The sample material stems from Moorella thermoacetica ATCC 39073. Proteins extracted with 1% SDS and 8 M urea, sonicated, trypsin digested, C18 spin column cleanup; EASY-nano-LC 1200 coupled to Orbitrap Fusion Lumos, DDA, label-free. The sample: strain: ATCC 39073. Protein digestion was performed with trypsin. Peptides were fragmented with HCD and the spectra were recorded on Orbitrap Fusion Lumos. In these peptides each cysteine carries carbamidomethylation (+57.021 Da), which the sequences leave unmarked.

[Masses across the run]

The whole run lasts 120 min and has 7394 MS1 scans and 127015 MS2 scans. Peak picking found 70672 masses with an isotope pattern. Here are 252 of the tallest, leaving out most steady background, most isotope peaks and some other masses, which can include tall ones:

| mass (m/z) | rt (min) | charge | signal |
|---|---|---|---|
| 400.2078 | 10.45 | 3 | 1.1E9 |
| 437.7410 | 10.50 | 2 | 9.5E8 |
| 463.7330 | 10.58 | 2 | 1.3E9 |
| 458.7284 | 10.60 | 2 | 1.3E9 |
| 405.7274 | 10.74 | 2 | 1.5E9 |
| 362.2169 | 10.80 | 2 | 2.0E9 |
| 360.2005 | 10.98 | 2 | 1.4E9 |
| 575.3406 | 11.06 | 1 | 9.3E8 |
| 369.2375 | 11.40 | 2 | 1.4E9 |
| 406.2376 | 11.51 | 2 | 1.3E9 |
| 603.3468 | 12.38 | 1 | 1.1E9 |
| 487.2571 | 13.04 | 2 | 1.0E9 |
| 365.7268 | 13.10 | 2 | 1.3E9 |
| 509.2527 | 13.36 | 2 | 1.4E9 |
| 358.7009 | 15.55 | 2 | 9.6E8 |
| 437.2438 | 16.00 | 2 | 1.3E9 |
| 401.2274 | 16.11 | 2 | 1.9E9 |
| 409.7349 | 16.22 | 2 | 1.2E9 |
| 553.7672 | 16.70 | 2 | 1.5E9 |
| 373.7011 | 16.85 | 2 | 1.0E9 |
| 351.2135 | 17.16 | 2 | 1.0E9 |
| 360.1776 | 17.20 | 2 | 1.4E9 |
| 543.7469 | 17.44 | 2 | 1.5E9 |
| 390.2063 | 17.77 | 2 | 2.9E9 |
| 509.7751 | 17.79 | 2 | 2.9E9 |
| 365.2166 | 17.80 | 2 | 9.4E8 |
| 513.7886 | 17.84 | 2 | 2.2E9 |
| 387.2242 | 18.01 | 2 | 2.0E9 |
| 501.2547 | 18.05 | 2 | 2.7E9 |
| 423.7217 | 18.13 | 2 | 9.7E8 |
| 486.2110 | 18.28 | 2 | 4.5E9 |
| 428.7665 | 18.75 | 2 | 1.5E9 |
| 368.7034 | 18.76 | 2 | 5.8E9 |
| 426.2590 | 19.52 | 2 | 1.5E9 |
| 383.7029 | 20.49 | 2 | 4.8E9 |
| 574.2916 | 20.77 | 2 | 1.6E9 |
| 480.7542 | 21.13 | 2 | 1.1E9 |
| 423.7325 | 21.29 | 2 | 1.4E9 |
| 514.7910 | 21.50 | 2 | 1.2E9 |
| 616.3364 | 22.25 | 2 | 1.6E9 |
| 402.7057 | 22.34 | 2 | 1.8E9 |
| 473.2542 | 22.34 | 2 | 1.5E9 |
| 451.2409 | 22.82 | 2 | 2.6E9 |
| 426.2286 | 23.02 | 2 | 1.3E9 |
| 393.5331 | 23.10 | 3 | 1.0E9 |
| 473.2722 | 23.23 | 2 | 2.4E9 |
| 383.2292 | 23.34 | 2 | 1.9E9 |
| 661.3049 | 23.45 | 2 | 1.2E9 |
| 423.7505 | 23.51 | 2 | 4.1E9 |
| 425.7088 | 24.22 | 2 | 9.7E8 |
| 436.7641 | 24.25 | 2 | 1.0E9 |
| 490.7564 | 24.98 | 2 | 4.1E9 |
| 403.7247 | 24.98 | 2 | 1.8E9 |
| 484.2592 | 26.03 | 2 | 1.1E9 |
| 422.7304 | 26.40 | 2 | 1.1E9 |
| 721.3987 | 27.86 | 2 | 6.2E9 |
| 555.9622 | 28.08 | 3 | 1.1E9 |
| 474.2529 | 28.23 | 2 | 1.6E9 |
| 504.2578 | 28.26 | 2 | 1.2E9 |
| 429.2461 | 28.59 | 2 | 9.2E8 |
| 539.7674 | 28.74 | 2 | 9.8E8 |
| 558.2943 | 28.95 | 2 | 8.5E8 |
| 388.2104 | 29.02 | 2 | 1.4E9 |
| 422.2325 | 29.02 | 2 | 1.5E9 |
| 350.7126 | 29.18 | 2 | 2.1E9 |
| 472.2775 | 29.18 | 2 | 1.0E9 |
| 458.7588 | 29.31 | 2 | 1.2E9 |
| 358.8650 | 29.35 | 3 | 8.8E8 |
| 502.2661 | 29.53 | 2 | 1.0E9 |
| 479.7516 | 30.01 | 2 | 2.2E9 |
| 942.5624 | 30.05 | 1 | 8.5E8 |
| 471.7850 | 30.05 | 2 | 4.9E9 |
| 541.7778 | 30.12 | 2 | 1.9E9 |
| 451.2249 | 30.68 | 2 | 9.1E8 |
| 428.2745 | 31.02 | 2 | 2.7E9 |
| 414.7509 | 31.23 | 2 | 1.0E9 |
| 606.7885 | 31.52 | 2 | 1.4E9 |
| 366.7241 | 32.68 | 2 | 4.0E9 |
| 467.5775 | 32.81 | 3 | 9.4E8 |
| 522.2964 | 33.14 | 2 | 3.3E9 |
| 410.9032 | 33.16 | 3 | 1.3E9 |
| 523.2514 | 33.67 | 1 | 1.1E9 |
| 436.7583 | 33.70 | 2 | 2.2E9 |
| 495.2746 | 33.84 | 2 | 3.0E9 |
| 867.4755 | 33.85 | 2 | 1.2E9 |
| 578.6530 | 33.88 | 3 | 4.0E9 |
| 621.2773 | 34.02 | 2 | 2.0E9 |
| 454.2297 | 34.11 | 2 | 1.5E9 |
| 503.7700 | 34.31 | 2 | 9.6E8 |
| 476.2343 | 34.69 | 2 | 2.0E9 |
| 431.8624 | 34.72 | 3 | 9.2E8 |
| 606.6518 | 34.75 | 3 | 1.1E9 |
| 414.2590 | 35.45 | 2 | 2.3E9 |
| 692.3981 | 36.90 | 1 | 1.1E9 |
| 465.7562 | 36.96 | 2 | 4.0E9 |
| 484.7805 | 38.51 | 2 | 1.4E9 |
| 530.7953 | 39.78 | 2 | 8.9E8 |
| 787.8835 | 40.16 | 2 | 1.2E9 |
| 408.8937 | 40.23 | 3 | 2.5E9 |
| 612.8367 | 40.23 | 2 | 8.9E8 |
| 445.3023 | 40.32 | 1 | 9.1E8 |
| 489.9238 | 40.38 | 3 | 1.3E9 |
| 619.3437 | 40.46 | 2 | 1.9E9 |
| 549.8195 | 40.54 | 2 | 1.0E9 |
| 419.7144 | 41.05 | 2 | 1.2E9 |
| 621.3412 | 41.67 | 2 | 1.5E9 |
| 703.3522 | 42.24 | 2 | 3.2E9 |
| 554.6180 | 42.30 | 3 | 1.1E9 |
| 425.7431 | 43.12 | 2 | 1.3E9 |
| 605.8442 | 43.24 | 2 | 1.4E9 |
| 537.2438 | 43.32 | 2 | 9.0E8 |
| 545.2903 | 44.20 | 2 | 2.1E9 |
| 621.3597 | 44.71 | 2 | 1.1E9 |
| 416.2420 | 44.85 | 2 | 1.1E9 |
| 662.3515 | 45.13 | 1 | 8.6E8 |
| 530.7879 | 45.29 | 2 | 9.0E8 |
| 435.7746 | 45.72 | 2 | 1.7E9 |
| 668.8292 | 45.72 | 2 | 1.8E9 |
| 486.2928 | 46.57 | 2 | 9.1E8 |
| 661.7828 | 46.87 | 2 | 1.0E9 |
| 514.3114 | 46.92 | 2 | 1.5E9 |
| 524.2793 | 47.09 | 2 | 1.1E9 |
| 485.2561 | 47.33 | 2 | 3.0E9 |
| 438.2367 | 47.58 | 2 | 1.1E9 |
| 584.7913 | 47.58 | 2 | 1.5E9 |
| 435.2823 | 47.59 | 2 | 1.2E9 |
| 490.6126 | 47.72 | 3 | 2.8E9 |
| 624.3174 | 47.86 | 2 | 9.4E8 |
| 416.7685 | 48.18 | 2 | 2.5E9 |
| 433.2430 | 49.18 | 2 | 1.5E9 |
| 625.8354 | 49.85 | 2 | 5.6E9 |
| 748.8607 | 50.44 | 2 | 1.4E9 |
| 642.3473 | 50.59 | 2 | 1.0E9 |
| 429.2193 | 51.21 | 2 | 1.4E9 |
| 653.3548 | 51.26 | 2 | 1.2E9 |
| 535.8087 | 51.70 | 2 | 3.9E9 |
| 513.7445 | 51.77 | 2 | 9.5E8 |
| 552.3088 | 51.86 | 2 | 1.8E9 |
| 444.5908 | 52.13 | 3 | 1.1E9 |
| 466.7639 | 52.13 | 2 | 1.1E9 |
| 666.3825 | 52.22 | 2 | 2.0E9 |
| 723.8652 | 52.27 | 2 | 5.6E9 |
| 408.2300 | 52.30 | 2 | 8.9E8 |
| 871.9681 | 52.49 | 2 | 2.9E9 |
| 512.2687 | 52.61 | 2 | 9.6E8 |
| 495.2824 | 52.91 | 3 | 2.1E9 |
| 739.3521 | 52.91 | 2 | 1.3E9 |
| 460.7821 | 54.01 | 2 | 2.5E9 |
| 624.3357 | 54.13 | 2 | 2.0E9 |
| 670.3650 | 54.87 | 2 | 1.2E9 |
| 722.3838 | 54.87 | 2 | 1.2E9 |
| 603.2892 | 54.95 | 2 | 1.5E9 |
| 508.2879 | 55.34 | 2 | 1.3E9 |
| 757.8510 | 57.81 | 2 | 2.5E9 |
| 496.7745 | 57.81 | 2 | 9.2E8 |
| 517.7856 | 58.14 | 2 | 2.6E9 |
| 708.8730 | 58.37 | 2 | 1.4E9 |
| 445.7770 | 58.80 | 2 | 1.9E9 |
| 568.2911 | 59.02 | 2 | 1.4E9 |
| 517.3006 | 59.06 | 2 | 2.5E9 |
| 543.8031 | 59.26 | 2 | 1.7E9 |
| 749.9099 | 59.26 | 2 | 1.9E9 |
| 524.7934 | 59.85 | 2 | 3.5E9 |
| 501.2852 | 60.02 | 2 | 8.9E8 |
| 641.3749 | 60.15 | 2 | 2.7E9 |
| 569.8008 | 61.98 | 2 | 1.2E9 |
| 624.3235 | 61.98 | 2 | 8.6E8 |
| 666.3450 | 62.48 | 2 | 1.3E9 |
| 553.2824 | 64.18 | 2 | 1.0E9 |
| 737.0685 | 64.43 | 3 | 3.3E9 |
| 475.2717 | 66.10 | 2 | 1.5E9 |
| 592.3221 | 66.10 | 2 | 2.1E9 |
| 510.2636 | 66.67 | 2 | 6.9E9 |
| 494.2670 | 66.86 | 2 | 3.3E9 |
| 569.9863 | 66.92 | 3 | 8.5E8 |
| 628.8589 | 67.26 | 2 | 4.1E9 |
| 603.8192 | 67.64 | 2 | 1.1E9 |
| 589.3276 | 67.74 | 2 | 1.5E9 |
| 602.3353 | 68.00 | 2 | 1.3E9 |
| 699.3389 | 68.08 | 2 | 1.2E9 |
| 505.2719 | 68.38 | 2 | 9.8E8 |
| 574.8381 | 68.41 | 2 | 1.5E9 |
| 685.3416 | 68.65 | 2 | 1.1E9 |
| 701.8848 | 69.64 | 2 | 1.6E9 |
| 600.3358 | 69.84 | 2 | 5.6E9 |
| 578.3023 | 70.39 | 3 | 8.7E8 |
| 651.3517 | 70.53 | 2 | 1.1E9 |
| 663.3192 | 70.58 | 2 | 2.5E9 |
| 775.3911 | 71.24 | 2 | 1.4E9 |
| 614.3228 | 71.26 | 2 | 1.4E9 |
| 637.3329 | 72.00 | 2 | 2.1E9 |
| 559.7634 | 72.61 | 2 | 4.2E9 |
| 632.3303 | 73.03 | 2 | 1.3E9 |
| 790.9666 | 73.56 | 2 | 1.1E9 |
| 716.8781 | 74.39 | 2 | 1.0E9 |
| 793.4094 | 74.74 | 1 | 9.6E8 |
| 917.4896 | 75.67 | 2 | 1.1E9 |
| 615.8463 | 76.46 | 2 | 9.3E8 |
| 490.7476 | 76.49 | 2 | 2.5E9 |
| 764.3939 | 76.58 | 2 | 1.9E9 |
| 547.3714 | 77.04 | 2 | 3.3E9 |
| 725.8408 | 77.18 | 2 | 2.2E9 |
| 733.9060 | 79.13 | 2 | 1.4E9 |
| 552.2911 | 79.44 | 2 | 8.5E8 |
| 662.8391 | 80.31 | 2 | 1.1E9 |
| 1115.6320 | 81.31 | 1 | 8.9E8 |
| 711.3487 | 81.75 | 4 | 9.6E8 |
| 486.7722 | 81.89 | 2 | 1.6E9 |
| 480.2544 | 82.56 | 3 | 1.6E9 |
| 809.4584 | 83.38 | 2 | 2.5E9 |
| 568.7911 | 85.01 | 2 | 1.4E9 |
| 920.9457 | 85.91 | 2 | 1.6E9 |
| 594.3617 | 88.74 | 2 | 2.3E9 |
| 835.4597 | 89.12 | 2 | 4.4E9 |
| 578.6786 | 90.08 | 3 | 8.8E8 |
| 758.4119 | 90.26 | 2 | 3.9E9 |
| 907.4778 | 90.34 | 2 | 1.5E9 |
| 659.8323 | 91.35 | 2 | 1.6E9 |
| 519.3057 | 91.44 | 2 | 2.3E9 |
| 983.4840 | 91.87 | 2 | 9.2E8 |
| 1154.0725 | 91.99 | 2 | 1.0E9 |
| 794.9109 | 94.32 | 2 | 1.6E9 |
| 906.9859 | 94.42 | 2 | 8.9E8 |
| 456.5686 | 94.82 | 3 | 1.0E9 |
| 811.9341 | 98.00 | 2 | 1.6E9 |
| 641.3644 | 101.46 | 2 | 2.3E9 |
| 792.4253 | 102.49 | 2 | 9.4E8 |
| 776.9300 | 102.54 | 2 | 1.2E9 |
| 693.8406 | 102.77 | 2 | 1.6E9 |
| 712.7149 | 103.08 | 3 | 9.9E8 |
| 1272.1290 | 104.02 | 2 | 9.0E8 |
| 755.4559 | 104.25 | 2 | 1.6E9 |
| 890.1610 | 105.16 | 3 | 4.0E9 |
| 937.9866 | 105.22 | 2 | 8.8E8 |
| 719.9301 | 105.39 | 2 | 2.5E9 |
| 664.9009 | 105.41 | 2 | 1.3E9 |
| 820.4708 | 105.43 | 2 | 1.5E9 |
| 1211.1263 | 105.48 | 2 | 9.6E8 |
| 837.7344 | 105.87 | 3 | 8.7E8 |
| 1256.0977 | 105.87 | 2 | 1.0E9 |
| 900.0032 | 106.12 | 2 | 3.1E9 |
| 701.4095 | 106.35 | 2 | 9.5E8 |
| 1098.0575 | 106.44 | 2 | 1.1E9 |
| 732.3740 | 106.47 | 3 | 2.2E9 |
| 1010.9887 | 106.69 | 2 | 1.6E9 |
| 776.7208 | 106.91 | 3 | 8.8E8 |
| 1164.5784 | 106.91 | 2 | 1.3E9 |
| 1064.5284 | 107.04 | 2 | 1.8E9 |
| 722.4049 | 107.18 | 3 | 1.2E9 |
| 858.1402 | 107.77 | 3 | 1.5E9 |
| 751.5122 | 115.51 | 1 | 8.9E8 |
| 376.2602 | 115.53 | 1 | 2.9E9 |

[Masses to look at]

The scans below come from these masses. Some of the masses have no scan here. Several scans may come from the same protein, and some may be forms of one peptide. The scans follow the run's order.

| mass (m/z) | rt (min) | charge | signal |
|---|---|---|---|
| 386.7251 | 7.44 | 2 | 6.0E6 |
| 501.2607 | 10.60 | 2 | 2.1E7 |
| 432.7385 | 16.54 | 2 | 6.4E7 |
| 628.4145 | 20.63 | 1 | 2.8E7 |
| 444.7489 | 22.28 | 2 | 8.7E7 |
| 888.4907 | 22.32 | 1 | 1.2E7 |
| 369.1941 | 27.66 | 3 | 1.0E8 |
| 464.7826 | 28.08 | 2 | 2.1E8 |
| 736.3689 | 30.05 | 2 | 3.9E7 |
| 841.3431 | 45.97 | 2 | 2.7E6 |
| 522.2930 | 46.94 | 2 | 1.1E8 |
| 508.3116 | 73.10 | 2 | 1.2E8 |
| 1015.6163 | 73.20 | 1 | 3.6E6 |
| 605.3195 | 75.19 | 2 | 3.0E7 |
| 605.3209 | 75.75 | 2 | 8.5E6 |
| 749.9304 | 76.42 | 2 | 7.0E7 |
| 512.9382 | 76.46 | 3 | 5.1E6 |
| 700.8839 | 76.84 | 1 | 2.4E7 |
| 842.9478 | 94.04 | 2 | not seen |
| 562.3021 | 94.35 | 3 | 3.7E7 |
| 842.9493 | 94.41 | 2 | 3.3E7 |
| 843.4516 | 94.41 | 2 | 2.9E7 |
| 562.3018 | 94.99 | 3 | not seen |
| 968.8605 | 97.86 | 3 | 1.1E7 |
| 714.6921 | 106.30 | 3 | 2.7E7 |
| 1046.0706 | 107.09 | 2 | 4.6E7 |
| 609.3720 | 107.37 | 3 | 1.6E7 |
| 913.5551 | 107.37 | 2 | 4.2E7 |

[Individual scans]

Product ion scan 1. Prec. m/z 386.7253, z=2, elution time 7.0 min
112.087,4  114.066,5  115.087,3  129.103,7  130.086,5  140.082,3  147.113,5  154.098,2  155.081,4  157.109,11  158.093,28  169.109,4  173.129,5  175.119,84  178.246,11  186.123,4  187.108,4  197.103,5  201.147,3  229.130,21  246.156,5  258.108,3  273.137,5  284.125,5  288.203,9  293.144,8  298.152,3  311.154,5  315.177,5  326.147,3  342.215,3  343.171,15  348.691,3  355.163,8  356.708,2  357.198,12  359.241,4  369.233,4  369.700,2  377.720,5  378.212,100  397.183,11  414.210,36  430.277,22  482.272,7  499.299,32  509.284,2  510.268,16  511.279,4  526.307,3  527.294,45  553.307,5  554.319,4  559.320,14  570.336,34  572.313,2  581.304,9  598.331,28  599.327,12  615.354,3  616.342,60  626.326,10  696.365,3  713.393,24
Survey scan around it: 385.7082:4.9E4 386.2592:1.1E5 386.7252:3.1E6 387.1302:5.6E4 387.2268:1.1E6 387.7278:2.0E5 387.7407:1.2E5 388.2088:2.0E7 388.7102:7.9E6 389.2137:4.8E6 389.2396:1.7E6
Fragment annotation: y1 +R = 175.119; y2 +A = 246.156; y3 +I = 359.241; y4 +A = 430.277; y5 +E = 559.320; y6 +G = 616.342; b3 +RGE = 343.171; b4 +A = 414.210; b5 +I = 527.294; b6 +A = 598.331; y1-18 = 157.109; y1-17 = 158.093; y2-17 = 229.130; y3-17 = 342.215; b2-17 = 197.103; b3-17 = 326.147; b4-17 = 397.183; b5-18 = 509.284; b5-17 = 510.268; b6-17 = 581.304; a3 = 315.177; a5 = 499.299; a6 = 570.336; prec-18^2+ = 377.720; prec-17^2+ = 378.212; internal GEA = 258.108; imm(R-17) = 112.087
Proposed sequence: RGEAIAR
Conf.: 99%
Runners-up: none in contention
From: Ferredoxin (Moth_2112, Q2RGN5)

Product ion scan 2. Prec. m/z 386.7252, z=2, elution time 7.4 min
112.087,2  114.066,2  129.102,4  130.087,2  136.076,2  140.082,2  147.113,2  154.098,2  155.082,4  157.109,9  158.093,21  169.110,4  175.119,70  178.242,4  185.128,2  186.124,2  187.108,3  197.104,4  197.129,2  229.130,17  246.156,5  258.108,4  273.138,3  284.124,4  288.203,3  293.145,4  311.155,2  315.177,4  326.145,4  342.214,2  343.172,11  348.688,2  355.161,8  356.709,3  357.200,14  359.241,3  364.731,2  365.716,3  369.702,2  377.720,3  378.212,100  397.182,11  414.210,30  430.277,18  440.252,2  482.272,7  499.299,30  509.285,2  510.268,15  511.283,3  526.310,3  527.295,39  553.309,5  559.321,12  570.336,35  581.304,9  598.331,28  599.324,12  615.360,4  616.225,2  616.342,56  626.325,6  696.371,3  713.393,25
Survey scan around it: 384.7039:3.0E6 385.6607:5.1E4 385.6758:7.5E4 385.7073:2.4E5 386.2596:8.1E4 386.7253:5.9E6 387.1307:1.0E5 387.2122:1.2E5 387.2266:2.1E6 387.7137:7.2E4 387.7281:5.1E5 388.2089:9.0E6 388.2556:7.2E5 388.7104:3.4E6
The same precursor as scan 1 and at about the same time. Shared peaks include scan 1's b5, b6, y1, y2, y3, y4, y5 and y6.
Fragment annotation: y1 +R = 175.119; y2 +A = 246.156; y3 +I = 359.241; y4 +A = 430.277; y5 +E = 559.321; y6 +G = 616.342; b3 +RGE = 343.172; b4 +A = 414.210; b5 +I = 527.295; b6 +A = 598.331; y1-18 = 157.109; y1-17 = 158.093; y2-17 = 229.130; y3-17 = 342.214; b2-17 = 197.104; b3-17 = 326.145; b4-17 = 397.182; b5-18 = 509.285; b5-17 = 510.268; b6-17 = 581.304; a3 = 315.177; a5 = 499.299; a6 = 570.336; prec-18^2+ = 377.720; prec-17^2+ = 378.212; internal AI = 185.128; internal GEA = 258.108; imm(R-17) = 112.087
Proposed sequence: RGEAIAR
Conf.: 99%
Runners-up: none in contention
From: Ferredoxin (Moth_2112, Q2RGN5)

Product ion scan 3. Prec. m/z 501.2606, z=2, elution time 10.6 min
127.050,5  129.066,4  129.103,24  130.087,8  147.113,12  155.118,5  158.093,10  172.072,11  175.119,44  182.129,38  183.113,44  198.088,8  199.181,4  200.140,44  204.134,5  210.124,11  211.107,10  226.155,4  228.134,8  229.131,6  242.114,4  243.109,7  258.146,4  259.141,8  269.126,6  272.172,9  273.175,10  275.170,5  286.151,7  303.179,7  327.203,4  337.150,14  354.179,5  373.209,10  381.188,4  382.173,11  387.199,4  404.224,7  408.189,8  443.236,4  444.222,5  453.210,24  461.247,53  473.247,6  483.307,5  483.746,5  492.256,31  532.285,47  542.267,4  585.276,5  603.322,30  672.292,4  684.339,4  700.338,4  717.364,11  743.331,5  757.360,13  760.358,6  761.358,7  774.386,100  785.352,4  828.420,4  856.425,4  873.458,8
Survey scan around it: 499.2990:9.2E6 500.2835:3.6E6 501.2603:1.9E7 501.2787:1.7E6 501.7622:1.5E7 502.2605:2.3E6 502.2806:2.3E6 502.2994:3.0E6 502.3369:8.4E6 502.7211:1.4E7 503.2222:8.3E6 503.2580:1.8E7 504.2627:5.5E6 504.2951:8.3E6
Fragment annotation: y1 +R = 175.119; y3 +GA = 303.179; y4 +T = 404.224; y5 +G = 461.247; y6 +A = 532.285; y7 +A = 603.322; y8 +N = 717.364; y9 +G = 774.386; y10 +V = 873.458; b2 +QV = 228.134; y1-17 = 158.093; y2-17 = 229.131; y3-17 = 286.151; y4-17 = 387.199; y5-18 = 443.236; y5-17 = 444.222; y8-17 = 700.338; y9-17 = 757.360; y10-17 = 856.425; b2-18 = 210.124; b2-17 = 211.107; b4-18 = 381.188; b4-17 = 382.173; b5-17 = 453.210; a2 = 200.140; prec-18^2+ = 492.256; internal AG = 129.066; internal GN = 172.072; internal GNA = 243.109
Proposed sequence: QVGNAAGTGAR
Conf.: 99%
Runners-up: none in contention
From: Ferredoxin (Moth_2112, Q2RGN5)

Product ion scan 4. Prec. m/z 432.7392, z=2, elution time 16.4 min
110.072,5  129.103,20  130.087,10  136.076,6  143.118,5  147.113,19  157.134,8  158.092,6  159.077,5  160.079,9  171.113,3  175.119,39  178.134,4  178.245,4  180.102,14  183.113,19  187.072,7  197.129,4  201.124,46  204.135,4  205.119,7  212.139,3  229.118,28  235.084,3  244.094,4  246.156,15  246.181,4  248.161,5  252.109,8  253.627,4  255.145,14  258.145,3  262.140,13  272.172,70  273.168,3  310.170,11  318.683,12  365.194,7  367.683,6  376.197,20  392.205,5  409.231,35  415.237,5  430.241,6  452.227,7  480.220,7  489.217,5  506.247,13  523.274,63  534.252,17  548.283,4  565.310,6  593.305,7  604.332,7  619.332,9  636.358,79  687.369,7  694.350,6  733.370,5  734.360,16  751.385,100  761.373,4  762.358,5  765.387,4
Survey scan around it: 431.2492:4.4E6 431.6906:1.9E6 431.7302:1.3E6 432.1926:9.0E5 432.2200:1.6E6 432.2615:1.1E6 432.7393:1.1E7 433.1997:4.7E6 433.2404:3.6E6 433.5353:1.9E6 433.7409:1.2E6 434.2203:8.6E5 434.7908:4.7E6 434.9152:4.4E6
Fragment annotation: y1 +R = 175.119; y2 +P = 272.172; y3 +H = 409.231; y4 +N = 523.274; y4^2+ = 262.140; y5 +L = 636.358; y5^2+ = 318.683; y6 +D = 751.385; y6^2+ = 376.197; b2 +LD = 229.118; b5 +LNH = 593.305; y1-17 = 158.092; y2-17 = 255.145; y3-17 = 392.205; y4-17 = 506.247; y4-17^2+ = 253.627; y5-17 = 619.332; y5-17^2+ = 310.170; y6-18 = 733.370; y6-17 = 734.360; y6-17^2+ = 367.683; a2 = 201.124; a5 = 565.310; internal NH = 252.109; internal LNH = 365.194; internal DLNH = 480.220; imm(H) = 110.072
Proposed sequence: LDLNHPR
Conf.: 99%
Runners-up: none in contention
From: Ferredoxin (Moth_2112, Q2RGN5)

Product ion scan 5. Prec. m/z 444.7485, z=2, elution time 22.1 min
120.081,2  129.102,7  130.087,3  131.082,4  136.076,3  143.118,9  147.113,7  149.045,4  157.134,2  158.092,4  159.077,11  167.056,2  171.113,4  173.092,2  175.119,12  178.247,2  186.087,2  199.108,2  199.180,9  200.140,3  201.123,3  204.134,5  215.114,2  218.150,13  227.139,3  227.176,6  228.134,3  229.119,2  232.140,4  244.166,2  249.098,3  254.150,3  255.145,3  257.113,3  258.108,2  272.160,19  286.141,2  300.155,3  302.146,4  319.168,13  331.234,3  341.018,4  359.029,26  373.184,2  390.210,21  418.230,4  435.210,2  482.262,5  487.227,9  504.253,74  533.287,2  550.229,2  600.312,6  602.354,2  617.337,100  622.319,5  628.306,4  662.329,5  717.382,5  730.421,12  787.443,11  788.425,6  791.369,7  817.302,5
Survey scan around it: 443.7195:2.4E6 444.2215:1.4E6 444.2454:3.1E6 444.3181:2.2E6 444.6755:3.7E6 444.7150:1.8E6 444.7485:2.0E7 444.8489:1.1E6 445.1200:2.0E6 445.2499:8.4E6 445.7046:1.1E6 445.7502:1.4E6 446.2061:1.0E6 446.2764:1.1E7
Fragment annotation: y1 +R = 175.119; y2 +G = 232.140; y4 +AS = 390.210; y5 +N = 504.253; y6 +L = 617.337; y7 +I = 730.421; y8 +G = 787.443; b2 +TG = 159.077; b3 +I = 272.160; y1-17 = 158.092; y2-17 = 215.114; y3-17 = 302.146; y4-17 = 373.184; y5-17 = 487.227; y6-17 = 600.312; b3-18 = 254.150; b5-17 = 482.262; a2 = 131.082; a3 = 244.166; internal GI-28 = 143.118; internal GI = 171.113; internal NA = 186.087; internal IL-28 = 199.180; internal LN-28 = 200.140; internal IL = 227.176; internal LN = 228.134
Proposed sequence: TGILNASGR
Conf.: 99%
Runners-up: none in contention
From: Ferredoxin (Moth_2112, Q2RGN5)

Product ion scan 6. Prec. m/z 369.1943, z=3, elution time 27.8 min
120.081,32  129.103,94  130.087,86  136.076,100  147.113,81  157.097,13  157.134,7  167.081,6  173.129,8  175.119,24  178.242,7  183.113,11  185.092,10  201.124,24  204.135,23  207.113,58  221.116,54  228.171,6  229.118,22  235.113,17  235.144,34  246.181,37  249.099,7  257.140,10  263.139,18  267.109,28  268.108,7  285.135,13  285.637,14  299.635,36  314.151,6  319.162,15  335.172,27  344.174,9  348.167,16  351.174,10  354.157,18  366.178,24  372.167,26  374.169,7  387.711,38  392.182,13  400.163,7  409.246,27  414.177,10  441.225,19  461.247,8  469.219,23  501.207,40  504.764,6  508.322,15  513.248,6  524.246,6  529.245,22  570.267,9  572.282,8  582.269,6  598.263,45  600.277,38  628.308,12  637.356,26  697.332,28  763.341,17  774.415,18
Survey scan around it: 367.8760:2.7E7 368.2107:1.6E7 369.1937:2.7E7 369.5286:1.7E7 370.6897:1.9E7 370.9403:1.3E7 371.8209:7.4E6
Fragment annotation: y1 +K = 147.113; y2 +V = 246.181; y3 +Y = 409.246; y5 +EV = 637.356; y6 +H = 774.415; y6^2+ = 387.711; y7^2+ +F = 461.247; y8^2+ +S = 504.764; b2 +PS = 185.092; b4 +FH = 469.219; b4^2+ = 235.113; b5 +E = 598.263; b5^2+ = 299.635; b6 +V = 697.332; y1-18 = 129.103; y1-17 = 130.087; y2-18 = 228.171; b2-18 = 167.081; b3-18 = 314.151; a2 = 157.097; a4 = 441.225; a5 = 570.267; internal EV-28 = 201.124; internal EV = 229.118; internal VY-28 = 235.144; internal HE-18 = 249.099; internal FH-28 = 257.140; internal VY = 263.139; internal HE = 267.109; internal FH = 285.135; internal HEV-18 = 348.167; internal SFH-18 = 354.157; internal HEV = 366.178; internal SFH = 372.167; internal EVY-18 = 374.169; internal EVY = 392.182; internal FHE = 414.177; internal SFHE = 501.207; internal FHEV = 513.248; internal HEVY = 529.245; imm(F) = 120.081; imm(Y) = 136.076
Proposed sequence: PSFHEVYVK
Conf.: 99%
Runners-up: none in contention
From: Ferredoxin (Moth_2112, Q2RGN5)

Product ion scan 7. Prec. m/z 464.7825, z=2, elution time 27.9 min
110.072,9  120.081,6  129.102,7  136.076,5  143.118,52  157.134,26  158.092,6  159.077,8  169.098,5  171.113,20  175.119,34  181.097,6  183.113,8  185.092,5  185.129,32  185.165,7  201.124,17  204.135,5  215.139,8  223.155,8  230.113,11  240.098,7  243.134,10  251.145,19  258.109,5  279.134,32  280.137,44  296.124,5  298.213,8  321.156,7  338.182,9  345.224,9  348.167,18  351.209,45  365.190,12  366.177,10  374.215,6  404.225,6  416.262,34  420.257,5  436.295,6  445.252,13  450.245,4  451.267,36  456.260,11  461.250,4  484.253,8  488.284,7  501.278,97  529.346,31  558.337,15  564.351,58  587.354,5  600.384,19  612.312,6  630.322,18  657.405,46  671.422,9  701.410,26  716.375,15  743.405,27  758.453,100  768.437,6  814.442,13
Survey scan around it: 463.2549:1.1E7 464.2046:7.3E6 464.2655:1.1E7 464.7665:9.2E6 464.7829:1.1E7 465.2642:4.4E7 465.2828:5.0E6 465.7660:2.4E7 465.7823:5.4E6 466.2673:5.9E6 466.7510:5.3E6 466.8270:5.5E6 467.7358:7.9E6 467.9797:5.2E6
Fragment annotation: y1 +R = 175.119; y3 +AV = 345.224; y4 +A = 416.262; y5 +I = 529.346; y6 +A = 600.384; y7 +G = 657.405; y8 +T = 758.453; b2 +AV = 171.113; y1-17 = 158.092; y9-18^2+ = 420.257; a2 = 143.118; internal TGA = 230.113
Proposed sequence: AVTGAIAAVR
Conf.: 99%
Runners-up: none in contention
From: Ferredoxin (Moth_2112, Q2RGN5)
Probably mixed in: EQILAAAGR [z=2] - b2 = 258.109; y4 = 374.215; y5 = 445.252; y6 = 558.337; y7 = 671.422

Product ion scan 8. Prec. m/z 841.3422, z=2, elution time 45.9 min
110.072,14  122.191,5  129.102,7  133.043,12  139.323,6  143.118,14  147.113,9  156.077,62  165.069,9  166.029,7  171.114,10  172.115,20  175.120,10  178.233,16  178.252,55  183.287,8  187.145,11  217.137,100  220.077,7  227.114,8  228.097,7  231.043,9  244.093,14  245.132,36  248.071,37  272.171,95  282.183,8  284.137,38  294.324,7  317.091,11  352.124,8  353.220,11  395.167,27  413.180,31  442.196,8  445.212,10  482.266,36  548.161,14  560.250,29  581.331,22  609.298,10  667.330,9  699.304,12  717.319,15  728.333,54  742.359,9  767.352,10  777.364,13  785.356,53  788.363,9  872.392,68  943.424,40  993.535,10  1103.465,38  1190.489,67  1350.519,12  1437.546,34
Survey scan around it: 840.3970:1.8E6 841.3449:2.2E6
Fragment annotation: y1 +H = 156.077; y2 +A = 227.114; y3 +G = 284.137; y4 +E = 413.180; y5 +F = 560.250; y7 +PA = 728.333; y8 +G = 785.356; y9 +S = 872.392; y10 +A = 943.424; y11 +C = 1103.465; y12 +S = 1190.489; y13 +C = 1350.519; y14 +S = 1437.546; b2 +ML = 245.132; y4-18 = 395.167; y8-18 = 767.352; a2 = 217.137; internal SC-28 = 220.077; internal SC = 248.071; internal PAFE = 445.212; imm(H) = 110.072; imm(C(cam)) = 133.043
Proposed sequence: MLSCSCASGPAFEGAH
Conf.: 99%
Runners-up: none in contention
From: Ferredoxin (Moth_2112, Q2RGN5)

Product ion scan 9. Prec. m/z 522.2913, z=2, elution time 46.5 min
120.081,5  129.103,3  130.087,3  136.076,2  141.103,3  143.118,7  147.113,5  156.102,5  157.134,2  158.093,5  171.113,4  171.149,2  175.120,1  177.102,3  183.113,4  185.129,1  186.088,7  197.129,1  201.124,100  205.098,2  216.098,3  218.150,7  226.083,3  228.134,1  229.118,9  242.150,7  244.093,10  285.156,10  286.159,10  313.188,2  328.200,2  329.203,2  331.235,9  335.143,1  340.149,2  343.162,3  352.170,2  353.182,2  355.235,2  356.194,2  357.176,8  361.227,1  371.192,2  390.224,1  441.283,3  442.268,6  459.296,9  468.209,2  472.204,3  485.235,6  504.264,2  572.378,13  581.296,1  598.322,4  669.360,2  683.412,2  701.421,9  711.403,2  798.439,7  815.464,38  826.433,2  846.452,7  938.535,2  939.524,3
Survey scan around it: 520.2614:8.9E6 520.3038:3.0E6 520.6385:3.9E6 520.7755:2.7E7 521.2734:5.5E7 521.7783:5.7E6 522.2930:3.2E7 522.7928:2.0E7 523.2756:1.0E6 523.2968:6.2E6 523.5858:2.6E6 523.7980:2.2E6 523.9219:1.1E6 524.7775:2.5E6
Fragment annotation: y1 +K = 147.113; y2 +A = 218.150; y3 +L = 331.235; y4 +Q = 459.296; y5 +I = 572.378; y6 +E = 701.421; y7 +N = 815.464; b2 +DI = 229.118; b3 +N = 343.162; b4 +E = 472.204; b7 +IQL = 826.433; y1-18 = 129.103; y1-17 = 130.087; y4-18 = 441.283; y4-17 = 442.268; y6-18 = 683.412; y7-17 = 798.439; a2 = 201.124; internal LA-28 = 157.134; internal LA = 185.129; internal NE-28 = 216.098; internal NE-18 = 226.083; internal IN = 228.134; internal IQ = 242.150; internal NE = 244.093; internal QLA = 313.188; internal EIQ-18 = 353.182; internal IQL = 355.235; internal INE = 357.176; internal EIQ = 371.192; internal NEIQ = 485.235
Proposed sequence: DINEIQLAK
Conf.: 99%
Runners-up: none in contention
From: Ferredoxin (Moth_2112, Q2RGN5)

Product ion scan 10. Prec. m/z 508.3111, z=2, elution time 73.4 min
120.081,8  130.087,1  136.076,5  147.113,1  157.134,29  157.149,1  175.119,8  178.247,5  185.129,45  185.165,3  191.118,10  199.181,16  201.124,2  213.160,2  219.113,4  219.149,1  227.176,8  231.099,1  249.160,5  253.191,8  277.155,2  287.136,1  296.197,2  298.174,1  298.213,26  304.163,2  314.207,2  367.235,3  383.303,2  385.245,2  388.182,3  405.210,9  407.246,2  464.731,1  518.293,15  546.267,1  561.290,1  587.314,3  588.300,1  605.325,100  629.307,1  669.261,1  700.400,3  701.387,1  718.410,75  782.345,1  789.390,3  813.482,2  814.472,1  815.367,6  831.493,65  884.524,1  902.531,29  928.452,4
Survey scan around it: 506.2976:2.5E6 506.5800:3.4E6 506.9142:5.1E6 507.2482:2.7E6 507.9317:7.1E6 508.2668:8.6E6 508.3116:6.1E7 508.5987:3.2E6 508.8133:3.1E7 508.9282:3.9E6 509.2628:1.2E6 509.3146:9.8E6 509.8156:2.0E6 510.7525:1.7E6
Fragment annotation: y1 +R = 175.119; y2 +E = 304.163; y3 +T = 405.210; y4 +L = 518.293; y5 +S = 605.325; y6 +L = 718.410; y7 +L = 831.493; y8 +A = 902.531; b2 +LA = 185.129; b3 +L = 298.213; y2-17 = 287.136; y3-17 = 388.182; y5-18 = 587.314; y5-17 = 588.300; y6-18 = 700.400; y6-17 = 701.387; y7-18 = 813.482; y7-17 = 814.472; y7-18^2+ = 407.246; y8-18 = 884.524; a2 = 157.134; internal LL-28 = 199.181; internal LS = 201.124; internal LL = 227.176; internal TE = 231.099; internal LLS-18 = 296.197; internal LLS = 314.207; internal ALLS = 385.245
Proposed sequence: LALLSLTER
Conf.: 99%
Runners-up: none in contention
From: Ferredoxin (Moth_2112, Q2RGN5)

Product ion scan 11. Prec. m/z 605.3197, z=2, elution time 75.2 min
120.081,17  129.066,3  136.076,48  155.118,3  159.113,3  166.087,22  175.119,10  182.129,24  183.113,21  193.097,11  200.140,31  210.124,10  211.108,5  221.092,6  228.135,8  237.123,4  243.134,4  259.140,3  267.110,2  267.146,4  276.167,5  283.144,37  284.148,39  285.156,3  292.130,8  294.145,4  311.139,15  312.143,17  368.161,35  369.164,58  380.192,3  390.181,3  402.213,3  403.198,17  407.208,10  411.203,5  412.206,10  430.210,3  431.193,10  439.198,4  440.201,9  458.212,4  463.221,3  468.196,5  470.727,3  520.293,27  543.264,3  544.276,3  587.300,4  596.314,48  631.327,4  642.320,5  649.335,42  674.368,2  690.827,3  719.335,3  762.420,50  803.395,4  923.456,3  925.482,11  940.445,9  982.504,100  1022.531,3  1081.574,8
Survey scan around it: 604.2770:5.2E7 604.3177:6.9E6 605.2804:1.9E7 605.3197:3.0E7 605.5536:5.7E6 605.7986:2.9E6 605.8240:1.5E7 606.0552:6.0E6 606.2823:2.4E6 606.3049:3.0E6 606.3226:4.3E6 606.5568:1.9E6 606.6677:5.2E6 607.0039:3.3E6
Fragment annotation: y1 +R = 175.119; y2 +T = 276.167; y3 +M = 407.208; y4 +L = 520.293; y5 +E = 649.335; y6 +L = 762.420; y7 +Y = 925.482; y8 +G = 982.504; y9 +V = 1081.574; b2 +QV = 228.135; b3 +G = 285.156; y2-17 = 259.140; y3-17 = 390.181; y5-18 = 631.327; b2-18 = 210.124; b2-17 = 211.108; b3-18 = 267.146; b4-18 = 430.210; b4-17 = 431.193; b5-17 = 544.276; a2 = 200.140; prec-18^2+ = 596.314; internal GY-28 = 193.097; internal GY = 221.092; internal LE = 243.134; internal GYLE = 463.221; imm(Y) = 136.076
Proposed sequence: QVGYLELMTR
Conf.: 50%
Runners-up: QVGYIELMTR [50%]
From: Ferredoxin (Moth_2112, Q2RGN5)

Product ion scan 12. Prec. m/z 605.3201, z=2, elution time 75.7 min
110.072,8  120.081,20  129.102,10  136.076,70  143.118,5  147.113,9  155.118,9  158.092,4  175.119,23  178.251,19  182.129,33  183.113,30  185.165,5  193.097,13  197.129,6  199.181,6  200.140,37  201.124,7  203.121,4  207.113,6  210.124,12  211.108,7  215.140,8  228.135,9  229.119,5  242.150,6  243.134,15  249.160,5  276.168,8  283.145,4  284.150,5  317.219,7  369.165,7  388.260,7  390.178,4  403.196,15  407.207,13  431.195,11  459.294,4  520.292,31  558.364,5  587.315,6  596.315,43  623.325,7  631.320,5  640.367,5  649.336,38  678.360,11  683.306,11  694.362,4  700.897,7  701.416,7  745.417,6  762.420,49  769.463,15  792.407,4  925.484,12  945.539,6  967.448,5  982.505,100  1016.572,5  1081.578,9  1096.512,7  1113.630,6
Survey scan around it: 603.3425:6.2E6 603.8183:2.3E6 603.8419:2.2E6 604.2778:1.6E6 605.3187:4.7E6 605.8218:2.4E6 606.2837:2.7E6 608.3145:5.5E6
Fragment annotation: y1 +R = 175.119; y2 +T = 276.168; y3 +M = 407.207; y4 +L = 520.292; y5 +E = 649.336; y6 +L = 762.420; y7 +Y = 925.484; y8 +G = 982.505; y9 +V = 1081.578; b2 +QV = 228.135; y1-17 = 158.092; y3-17 = 390.178; y5-18 = 631.320; b2-18 = 210.124; b2-17 = 211.108; b4-17 = 431.195; a2 = 200.140; prec-18^2+ = 596.315; internal LE-28 = 215.140; internal LE = 243.134; imm(Y) = 136.076
Proposed sequence: QVGYLELMTR
Conf.: 50%
Runners-up: QVGYIELMTR [50%]
From: Ferredoxin (Moth_2112, Q2RGN5)

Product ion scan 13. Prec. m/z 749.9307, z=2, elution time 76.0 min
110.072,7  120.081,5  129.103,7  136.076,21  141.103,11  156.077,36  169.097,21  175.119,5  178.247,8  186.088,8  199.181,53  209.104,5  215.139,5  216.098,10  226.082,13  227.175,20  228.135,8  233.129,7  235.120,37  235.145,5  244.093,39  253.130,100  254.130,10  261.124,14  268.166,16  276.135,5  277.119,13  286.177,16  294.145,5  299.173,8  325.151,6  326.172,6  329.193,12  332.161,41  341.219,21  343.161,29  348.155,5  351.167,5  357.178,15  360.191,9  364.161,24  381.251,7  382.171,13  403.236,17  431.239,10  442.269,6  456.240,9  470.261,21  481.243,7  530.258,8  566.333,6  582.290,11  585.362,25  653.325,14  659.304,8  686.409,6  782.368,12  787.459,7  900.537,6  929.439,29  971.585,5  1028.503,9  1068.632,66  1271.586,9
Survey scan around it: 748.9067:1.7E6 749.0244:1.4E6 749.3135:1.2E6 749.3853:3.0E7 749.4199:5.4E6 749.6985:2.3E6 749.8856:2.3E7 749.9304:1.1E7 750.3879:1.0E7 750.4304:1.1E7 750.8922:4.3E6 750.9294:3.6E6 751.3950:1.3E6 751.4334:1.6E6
Fragment annotation: y5 = 585.362; y6 +T = 686.409; y7 +T = 787.459; y8 +L = 900.537; y9 +A = 971.585; y10 +P = 1068.632; b2 +AP = 169.097; b3 +Y = 332.161; y1-18 = 129.103; a2 = 141.103; internal VPA = 268.166; internal ALT = 286.177; internal PVE = 326.172; internal PYV = 360.191; internal VPAL = 381.251; imm(Y) = 136.076
Proposed sequence: APYVPALTTPVEIK
Conf.: 99%
Runners-up: none in contention
From: Ferredoxin (Moth_2112, Q2RGN5)

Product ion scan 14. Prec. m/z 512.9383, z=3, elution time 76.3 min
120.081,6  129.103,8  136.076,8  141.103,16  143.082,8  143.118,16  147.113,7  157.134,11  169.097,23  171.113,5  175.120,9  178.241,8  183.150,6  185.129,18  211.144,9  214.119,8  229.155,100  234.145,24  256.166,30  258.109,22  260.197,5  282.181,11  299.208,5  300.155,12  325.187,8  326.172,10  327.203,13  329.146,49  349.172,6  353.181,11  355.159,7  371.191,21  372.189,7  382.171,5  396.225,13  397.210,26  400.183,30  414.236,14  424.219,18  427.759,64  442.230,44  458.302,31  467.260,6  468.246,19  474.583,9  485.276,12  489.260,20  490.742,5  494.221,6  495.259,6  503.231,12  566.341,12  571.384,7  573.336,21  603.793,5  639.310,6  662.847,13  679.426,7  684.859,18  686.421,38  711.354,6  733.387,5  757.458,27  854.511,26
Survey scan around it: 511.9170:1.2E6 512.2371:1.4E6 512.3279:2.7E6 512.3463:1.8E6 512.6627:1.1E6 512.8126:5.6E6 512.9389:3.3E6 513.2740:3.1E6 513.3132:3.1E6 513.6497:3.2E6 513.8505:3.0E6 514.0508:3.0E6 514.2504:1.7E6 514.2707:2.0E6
Fragment annotation: no ion series assigned
Proposed sequence: none found

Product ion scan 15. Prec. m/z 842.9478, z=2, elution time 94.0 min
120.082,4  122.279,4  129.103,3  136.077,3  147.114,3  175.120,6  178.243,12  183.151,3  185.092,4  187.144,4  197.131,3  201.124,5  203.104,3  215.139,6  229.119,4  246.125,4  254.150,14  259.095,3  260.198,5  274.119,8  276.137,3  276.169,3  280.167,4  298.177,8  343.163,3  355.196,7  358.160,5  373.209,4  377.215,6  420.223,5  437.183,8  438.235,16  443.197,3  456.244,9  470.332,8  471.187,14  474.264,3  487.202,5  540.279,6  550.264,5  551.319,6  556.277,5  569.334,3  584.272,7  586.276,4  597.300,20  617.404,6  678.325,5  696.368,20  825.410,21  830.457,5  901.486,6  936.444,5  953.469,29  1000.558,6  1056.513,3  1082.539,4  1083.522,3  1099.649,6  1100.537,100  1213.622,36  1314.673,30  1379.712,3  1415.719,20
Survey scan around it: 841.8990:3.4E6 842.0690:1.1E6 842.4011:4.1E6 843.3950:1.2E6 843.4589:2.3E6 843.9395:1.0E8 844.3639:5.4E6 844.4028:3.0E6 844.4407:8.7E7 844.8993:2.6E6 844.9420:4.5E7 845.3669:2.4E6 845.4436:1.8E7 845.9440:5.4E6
Fragment annotation: y1 +K = 147.114; y2 +L = 260.198; y8 = 830.457; y9 +A = 901.486; y10 +V = 1000.558; b2 +DL = 229.119; b3 +E = 358.160; b4 +E = 487.202; b5 +V = 586.276; y1-18 = 129.103; a2 = 201.124; imm(F) = 120.082
Proposed sequence: DLEEVVVAGAFGTHLK
Conf.: 90%
Runners-up: none in contention
From: Ferredoxin (Moth_2112, Q2RGN5)
Probably mixed in: GTITTIFQEVGYTTR [z=2] - y1 = 175.120; y2 = 276.169; b4 = 373.209; y3 = 377.215; y4 = 540.279; y5 = 597.300; y6 = 696.368; y7 = 825.410; y8 = 953.469; y9 = 1100.537; y10 = 1213.622; y11 = 1314.673; y12 = 1415.719

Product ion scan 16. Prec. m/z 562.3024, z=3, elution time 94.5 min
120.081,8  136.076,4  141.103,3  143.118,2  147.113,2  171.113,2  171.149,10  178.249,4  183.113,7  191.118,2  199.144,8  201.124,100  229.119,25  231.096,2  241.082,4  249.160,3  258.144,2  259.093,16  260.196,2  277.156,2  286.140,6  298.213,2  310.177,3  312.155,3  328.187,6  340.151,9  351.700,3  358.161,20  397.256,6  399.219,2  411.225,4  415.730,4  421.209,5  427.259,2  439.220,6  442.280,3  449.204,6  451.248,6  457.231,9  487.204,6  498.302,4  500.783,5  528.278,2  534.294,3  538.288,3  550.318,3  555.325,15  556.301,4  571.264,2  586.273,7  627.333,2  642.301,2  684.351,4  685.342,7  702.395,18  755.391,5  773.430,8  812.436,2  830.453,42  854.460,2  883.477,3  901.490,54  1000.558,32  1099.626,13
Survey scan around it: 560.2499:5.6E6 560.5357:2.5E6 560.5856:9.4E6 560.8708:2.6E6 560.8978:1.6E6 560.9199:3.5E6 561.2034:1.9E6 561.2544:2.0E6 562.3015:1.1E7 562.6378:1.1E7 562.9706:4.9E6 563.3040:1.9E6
The same neutral mass as scan 15, at another charge and at about the same time. Shared peaks include that scan's b3, b4, b5, y1, y2, y8, y9 and y10.
Fragment annotation: y1 +K = 147.113; y2 +L = 260.196; y3 +H = 397.256; y4 +T = 498.302; y5 +G = 555.325; y6 +F = 702.395; y6^2+ = 351.700; y7 +A = 773.430; y8 +G = 830.453; y8^2+ = 415.730; y9 +A = 901.490; y9^2+ = 451.248; y10 +V = 1000.558; y10^2+ = 500.783; y11 +V = 1099.626; y11^2+ = 550.318; b2 +DL = 229.119; b3 +E = 358.161; b4 +E = 487.204; b5 +V = 586.273; b6 +V = 685.342; y8-18 = 812.436; y9-18 = 883.477; b3-18 = 340.151; a2 = 201.124; prec-18^3+ = 556.301; internal VA-28 = 143.118; internal VA = 171.113; internal VV-28 = 171.149; internal VV = 199.144; internal EE-28 = 231.096; internal EE-18 = 241.082; internal EE = 259.093; internal VVV = 298.213; internal EVV-18 = 310.177; internal EVV = 328.187; internal EVVV = 427.259; internal EEVV = 457.231; imm(F) = 120.081
Proposed sequence: DLEEVVVAGAFGTHLK
Conf.: 99%
Runners-up: none in contention
From: Ferredoxin (Moth_2112, Q2RGN5)

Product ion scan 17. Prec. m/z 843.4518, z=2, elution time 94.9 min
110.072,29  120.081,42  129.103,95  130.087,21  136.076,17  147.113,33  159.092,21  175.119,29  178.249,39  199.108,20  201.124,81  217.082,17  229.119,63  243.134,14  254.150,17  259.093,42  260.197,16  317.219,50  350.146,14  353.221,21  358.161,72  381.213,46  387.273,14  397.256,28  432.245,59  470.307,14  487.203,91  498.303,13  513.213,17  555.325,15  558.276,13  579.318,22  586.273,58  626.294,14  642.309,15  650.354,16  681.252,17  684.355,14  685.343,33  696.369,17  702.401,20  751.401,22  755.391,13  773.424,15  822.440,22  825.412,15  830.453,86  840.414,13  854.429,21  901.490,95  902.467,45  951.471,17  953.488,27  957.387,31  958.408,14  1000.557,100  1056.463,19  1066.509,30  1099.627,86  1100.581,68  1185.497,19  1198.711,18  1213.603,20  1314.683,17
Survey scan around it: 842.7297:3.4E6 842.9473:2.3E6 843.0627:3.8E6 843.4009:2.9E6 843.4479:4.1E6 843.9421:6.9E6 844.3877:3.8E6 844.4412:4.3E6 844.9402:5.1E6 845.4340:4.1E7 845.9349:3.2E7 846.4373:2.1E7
Fragment annotation: y1 +K = 147.113; y2 +L = 260.197; y3 +H = 397.256; y4 +T = 498.303; y5 +G = 555.325; y6 +F = 702.401; y7 +A = 773.424; y8 +G = 830.453; y9 +A = 901.490; y10 +V = 1000.557; y11 +V = 1099.627; b2 +DL = 229.119; b3 +E = 358.161; b4 +E = 487.203; b5 +V = 586.273; b6 +V = 685.343; y1-18 = 129.103; y1-17 = 130.087; a2 = 201.124; a5 = 558.276; internal LE = 243.134; internal EE = 259.093; imm(H) = 110.072; imm(F) = 120.081
Proposed sequence: DLEEVVVAGAFGTHLK with an M+1 precursor
Conf.: 99%
Runners-up: none in contention
From: Ferredoxin (Moth_2112, Q2RGN5)

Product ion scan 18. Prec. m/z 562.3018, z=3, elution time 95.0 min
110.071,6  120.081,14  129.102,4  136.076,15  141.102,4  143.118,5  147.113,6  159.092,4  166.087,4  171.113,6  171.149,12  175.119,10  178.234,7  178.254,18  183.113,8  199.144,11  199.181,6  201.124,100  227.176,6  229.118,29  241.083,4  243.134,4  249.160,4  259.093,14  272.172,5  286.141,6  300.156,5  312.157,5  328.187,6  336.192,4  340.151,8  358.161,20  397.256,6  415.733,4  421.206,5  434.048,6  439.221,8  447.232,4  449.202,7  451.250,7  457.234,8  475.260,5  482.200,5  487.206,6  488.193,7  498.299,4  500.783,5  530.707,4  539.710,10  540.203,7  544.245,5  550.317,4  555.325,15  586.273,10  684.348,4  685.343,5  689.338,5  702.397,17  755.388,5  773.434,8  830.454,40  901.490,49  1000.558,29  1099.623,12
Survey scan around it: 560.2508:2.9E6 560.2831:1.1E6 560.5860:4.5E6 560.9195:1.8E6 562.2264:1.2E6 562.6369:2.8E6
Same precursor as scan 16 and at about the same time. Shared peaks include scan 16's y8, y8^2+, y9, y9^2+, y10, y10^2+, y11 and y11^2+.
Fragment annotation: y1 +K = 147.113; y3 +HL = 397.256; y4 +T = 498.299; y5 +G = 555.325; y6 +F = 702.397; y7 +A = 773.434; y8 +G = 830.454; y8^2+ = 415.733; y9 +A = 901.490; y9^2+ = 451.250; y10 +V = 1000.558; y10^2+ = 500.783; y11 +V = 1099.623; y11^2+ = 550.317; b2 +DL = 229.118; b3 +E = 358.161; b4 +E = 487.206; b5 +V = 586.273; b6 +V = 685.343; y1-18 = 129.102; b3-18 = 340.151; a2 = 201.124; internal VA-28 = 143.118; internal VA = 171.113; internal VV-28 = 171.149; internal VV = 199.144; internal EE-18 = 241.083; internal LE = 243.134; internal EE = 259.093; internal EVV = 328.187; internal EEVV = 457.234; imm(H) = 110.071; imm(F) = 120.081
Proposed sequence: DLEEVVVAGAFGTHLK
Conf.: 99%
Runners-up: none in contention
From: Ferredoxin (Moth_2112, Q2RGN5)

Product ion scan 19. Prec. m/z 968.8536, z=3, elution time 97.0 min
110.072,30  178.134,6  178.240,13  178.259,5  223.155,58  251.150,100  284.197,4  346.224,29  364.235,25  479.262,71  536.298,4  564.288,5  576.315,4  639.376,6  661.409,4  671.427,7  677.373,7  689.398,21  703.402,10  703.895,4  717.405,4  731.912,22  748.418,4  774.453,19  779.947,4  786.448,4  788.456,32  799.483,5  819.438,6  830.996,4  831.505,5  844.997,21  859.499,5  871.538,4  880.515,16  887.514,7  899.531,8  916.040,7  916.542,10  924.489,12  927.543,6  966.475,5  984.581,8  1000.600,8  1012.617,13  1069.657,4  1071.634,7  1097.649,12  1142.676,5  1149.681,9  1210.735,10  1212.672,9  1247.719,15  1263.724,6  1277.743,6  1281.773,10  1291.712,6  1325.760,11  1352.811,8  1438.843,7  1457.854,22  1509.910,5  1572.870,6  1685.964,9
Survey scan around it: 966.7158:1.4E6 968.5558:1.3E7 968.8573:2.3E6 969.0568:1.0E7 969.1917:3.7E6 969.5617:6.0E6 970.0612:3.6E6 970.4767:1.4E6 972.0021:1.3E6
Fragment annotation: y8 = 859.499; b10 = 966.475; b13 +LLV = 1291.712; a13 = 1263.724
Proposed sequence: RPAGGGPPEFLLVPAAETGIDGDLVVTQK
Conf.: 60%
Runners-up: none in contention
From: Ferredoxin (Moth_2112, Q2RGN5), if the peptide is right

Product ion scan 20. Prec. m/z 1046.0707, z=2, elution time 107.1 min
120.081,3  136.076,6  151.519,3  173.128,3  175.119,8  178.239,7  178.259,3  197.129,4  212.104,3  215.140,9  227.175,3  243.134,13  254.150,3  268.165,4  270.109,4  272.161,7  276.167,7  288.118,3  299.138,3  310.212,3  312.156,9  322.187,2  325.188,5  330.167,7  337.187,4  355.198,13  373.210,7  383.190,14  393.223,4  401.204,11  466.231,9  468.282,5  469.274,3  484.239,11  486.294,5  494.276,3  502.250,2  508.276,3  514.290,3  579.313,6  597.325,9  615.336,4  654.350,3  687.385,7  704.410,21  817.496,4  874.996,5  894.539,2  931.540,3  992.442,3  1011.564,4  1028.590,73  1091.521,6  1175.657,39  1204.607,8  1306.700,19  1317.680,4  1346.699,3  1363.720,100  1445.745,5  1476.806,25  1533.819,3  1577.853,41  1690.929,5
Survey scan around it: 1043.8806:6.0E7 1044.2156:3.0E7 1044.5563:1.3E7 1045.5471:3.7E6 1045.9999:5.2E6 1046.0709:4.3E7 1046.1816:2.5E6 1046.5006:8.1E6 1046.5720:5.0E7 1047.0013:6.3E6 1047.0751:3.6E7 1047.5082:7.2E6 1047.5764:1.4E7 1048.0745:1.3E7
Fragment annotation: y1 +R = 175.119; y2 +F = 322.187; y3 +A = 393.223; y4 +T = 494.276; y6 +PL = 704.410; y7 +L = 817.496; y8 +N = 931.540; y9 +P = 1028.590; y10 +F = 1175.657; y11 +M = 1306.700; y12 +G = 1363.720; y13 +I = 1476.806; y14 +T = 1577.853; y15 +I = 1690.929; b2 +LE = 243.134; b3 +S = 330.167; b4 +A = 401.204; b5 +I = 514.290; b6 +T = 615.336; y6-17 = 687.385; y9-17 = 1011.564; y12-17 = 1346.699; b3-18 = 312.156; b4-18 = 383.190; b6-18 = 597.325; a2 = 215.140; a4 = 373.210; a5 = 486.294; internal PN = 212.104; internal SAI-18 = 254.150; internal ESA-18 = 270.109; internal SAI = 272.161; internal ESA = 288.118; internal PNL = 325.188; imm(F) = 120.081
Proposed sequence: LESAITIGMFPNLPLTAFR
Conf.: 99%
Runners-up: none in contention
From: Ferredoxin (Moth_2112, Q2RGN5)

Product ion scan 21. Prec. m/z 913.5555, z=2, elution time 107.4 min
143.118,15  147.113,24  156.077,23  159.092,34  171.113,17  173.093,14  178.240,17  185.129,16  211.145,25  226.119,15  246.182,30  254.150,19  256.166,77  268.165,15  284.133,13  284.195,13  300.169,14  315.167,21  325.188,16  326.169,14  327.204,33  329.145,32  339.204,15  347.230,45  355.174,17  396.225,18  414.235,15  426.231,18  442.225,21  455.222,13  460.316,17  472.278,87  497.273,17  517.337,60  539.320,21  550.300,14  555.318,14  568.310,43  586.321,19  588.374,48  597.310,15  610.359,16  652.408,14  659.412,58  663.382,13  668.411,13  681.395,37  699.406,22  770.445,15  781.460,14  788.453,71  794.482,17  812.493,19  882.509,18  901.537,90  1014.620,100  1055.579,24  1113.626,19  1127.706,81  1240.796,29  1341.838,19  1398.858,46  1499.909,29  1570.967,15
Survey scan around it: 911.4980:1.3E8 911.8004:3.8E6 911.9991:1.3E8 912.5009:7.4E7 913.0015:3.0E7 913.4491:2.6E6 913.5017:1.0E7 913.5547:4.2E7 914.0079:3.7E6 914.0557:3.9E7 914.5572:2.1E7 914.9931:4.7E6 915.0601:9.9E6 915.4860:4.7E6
Fragment annotation: y1 +K = 147.113; y2 +V = 246.182; y3 +T = 347.230; y4 +L = 460.316; y5 +G = 517.337; y6 +A = 588.374; y7 +A = 659.412; y8 +E = 788.453; y9 +L = 901.537; y10 +L = 1014.620; y11 +L = 1127.706; y12 +L = 1240.796; y13 +T = 1341.838; y14 +G = 1398.858; y15 +T = 1499.909; b3 +AAI = 256.166; b4 +A = 327.204; b7 +TGT = 586.321; b8 +L = 699.406; b9 +L = 812.493; y8-18 = 770.445; b7-18 = 568.310; b8-18 = 681.395; b9-18 = 794.482; internal GL-28 = 143.118; internal GL = 171.113; internal AT = 173.093; internal AI = 185.129; internal EAAG = 329.145
Proposed sequence: AAIATGTLLLLEAAGLTVK
Conf.: 99%
Runners-up: none in contention
From: Ferredoxin (Moth_2112, Q2RGN5)

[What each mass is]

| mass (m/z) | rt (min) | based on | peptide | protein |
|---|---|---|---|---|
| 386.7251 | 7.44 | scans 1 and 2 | RGEAIAR | Ferredoxin (Q2RGN5) |
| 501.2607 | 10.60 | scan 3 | QVGNAAGTGAR | Ferredoxin (Q2RGN5) |
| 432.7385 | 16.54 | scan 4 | LDLNHPR | Ferredoxin (Q2RGN5) |
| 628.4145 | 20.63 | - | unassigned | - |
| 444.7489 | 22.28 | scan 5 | TGILNASGR | Ferredoxin (Q2RGN5) |
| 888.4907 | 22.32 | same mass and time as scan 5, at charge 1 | TGILNASGR | Ferredoxin (Q2RGN5) |
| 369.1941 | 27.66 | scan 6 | PSFHEVYVK | Ferredoxin (Q2RGN5) |
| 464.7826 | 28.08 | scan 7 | AVTGAIAAVR | Ferredoxin (Q2RGN5) |
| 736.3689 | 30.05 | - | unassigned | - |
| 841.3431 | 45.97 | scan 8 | MLSCSCASGPAFEGAH | Ferredoxin (Q2RGN5) |
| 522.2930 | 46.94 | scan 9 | DINEIQLAK | Ferredoxin (Q2RGN5) |
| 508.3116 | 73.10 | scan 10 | LALLSLTER | Ferredoxin (Q2RGN5) |
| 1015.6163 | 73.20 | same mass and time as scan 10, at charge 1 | LALLSLTER | Ferredoxin (Q2RGN5) |
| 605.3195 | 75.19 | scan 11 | QVGYLELMTR (I or L uncertain) | Ferredoxin (Q2RGN5) |
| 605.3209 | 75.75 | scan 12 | QVGYLELMTR (I or L uncertain) | Ferredoxin (Q2RGN5) |
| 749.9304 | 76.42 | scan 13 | APYVPALTTPVEIK | Ferredoxin (Q2RGN5) |
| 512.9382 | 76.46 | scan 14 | unassigned | - |
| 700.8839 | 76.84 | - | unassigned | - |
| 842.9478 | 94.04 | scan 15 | DLEEVVVAGAFGTHLK | Ferredoxin (Q2RGN5) |
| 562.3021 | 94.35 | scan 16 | DLEEVVVAGAFGTHLK | Ferredoxin (Q2RGN5) |
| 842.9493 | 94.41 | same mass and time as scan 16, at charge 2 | DLEEVVVAGAFGTHLK | Ferredoxin (Q2RGN5) |
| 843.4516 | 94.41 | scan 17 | DLEEVVVAGAFGTHLK with an M+1 precursor | Ferredoxin (Q2RGN5) |
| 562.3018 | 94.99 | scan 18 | DLEEVVVAGAFGTHLK | Ferredoxin (Q2RGN5) |
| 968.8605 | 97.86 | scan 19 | RPAGGGPPEFLLVPAAETGIDGDLVVTQK (uncertain) | Ferredoxin (Q2RGN5), if the peptide is right |
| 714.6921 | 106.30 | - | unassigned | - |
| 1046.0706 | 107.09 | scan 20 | LESAITIGMFPNLPLTAFR | Ferredoxin (Q2RGN5) |
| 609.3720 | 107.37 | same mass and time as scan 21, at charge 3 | AAIATGTLLLLEAAGLTVK | Ferredoxin (Q2RGN5) |
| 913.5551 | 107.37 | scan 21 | AAIATGTLLLLEAAGLTVK | Ferredoxin (Q2RGN5) |

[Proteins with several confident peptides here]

- Scans 1, 2, 3, 4, 5, 6, 7, 8, 9, 10, 11, 12, 13, 15, 16, 17, 18, 20 and 21: 14 peptides of Ferredoxin (Moth_2112, Q2RGN5). These scans cover residues 308-321, 384-399, 406-415, 451-466, 498-580 and 582-607 of its 612 residues. Scan 19 may belong here too.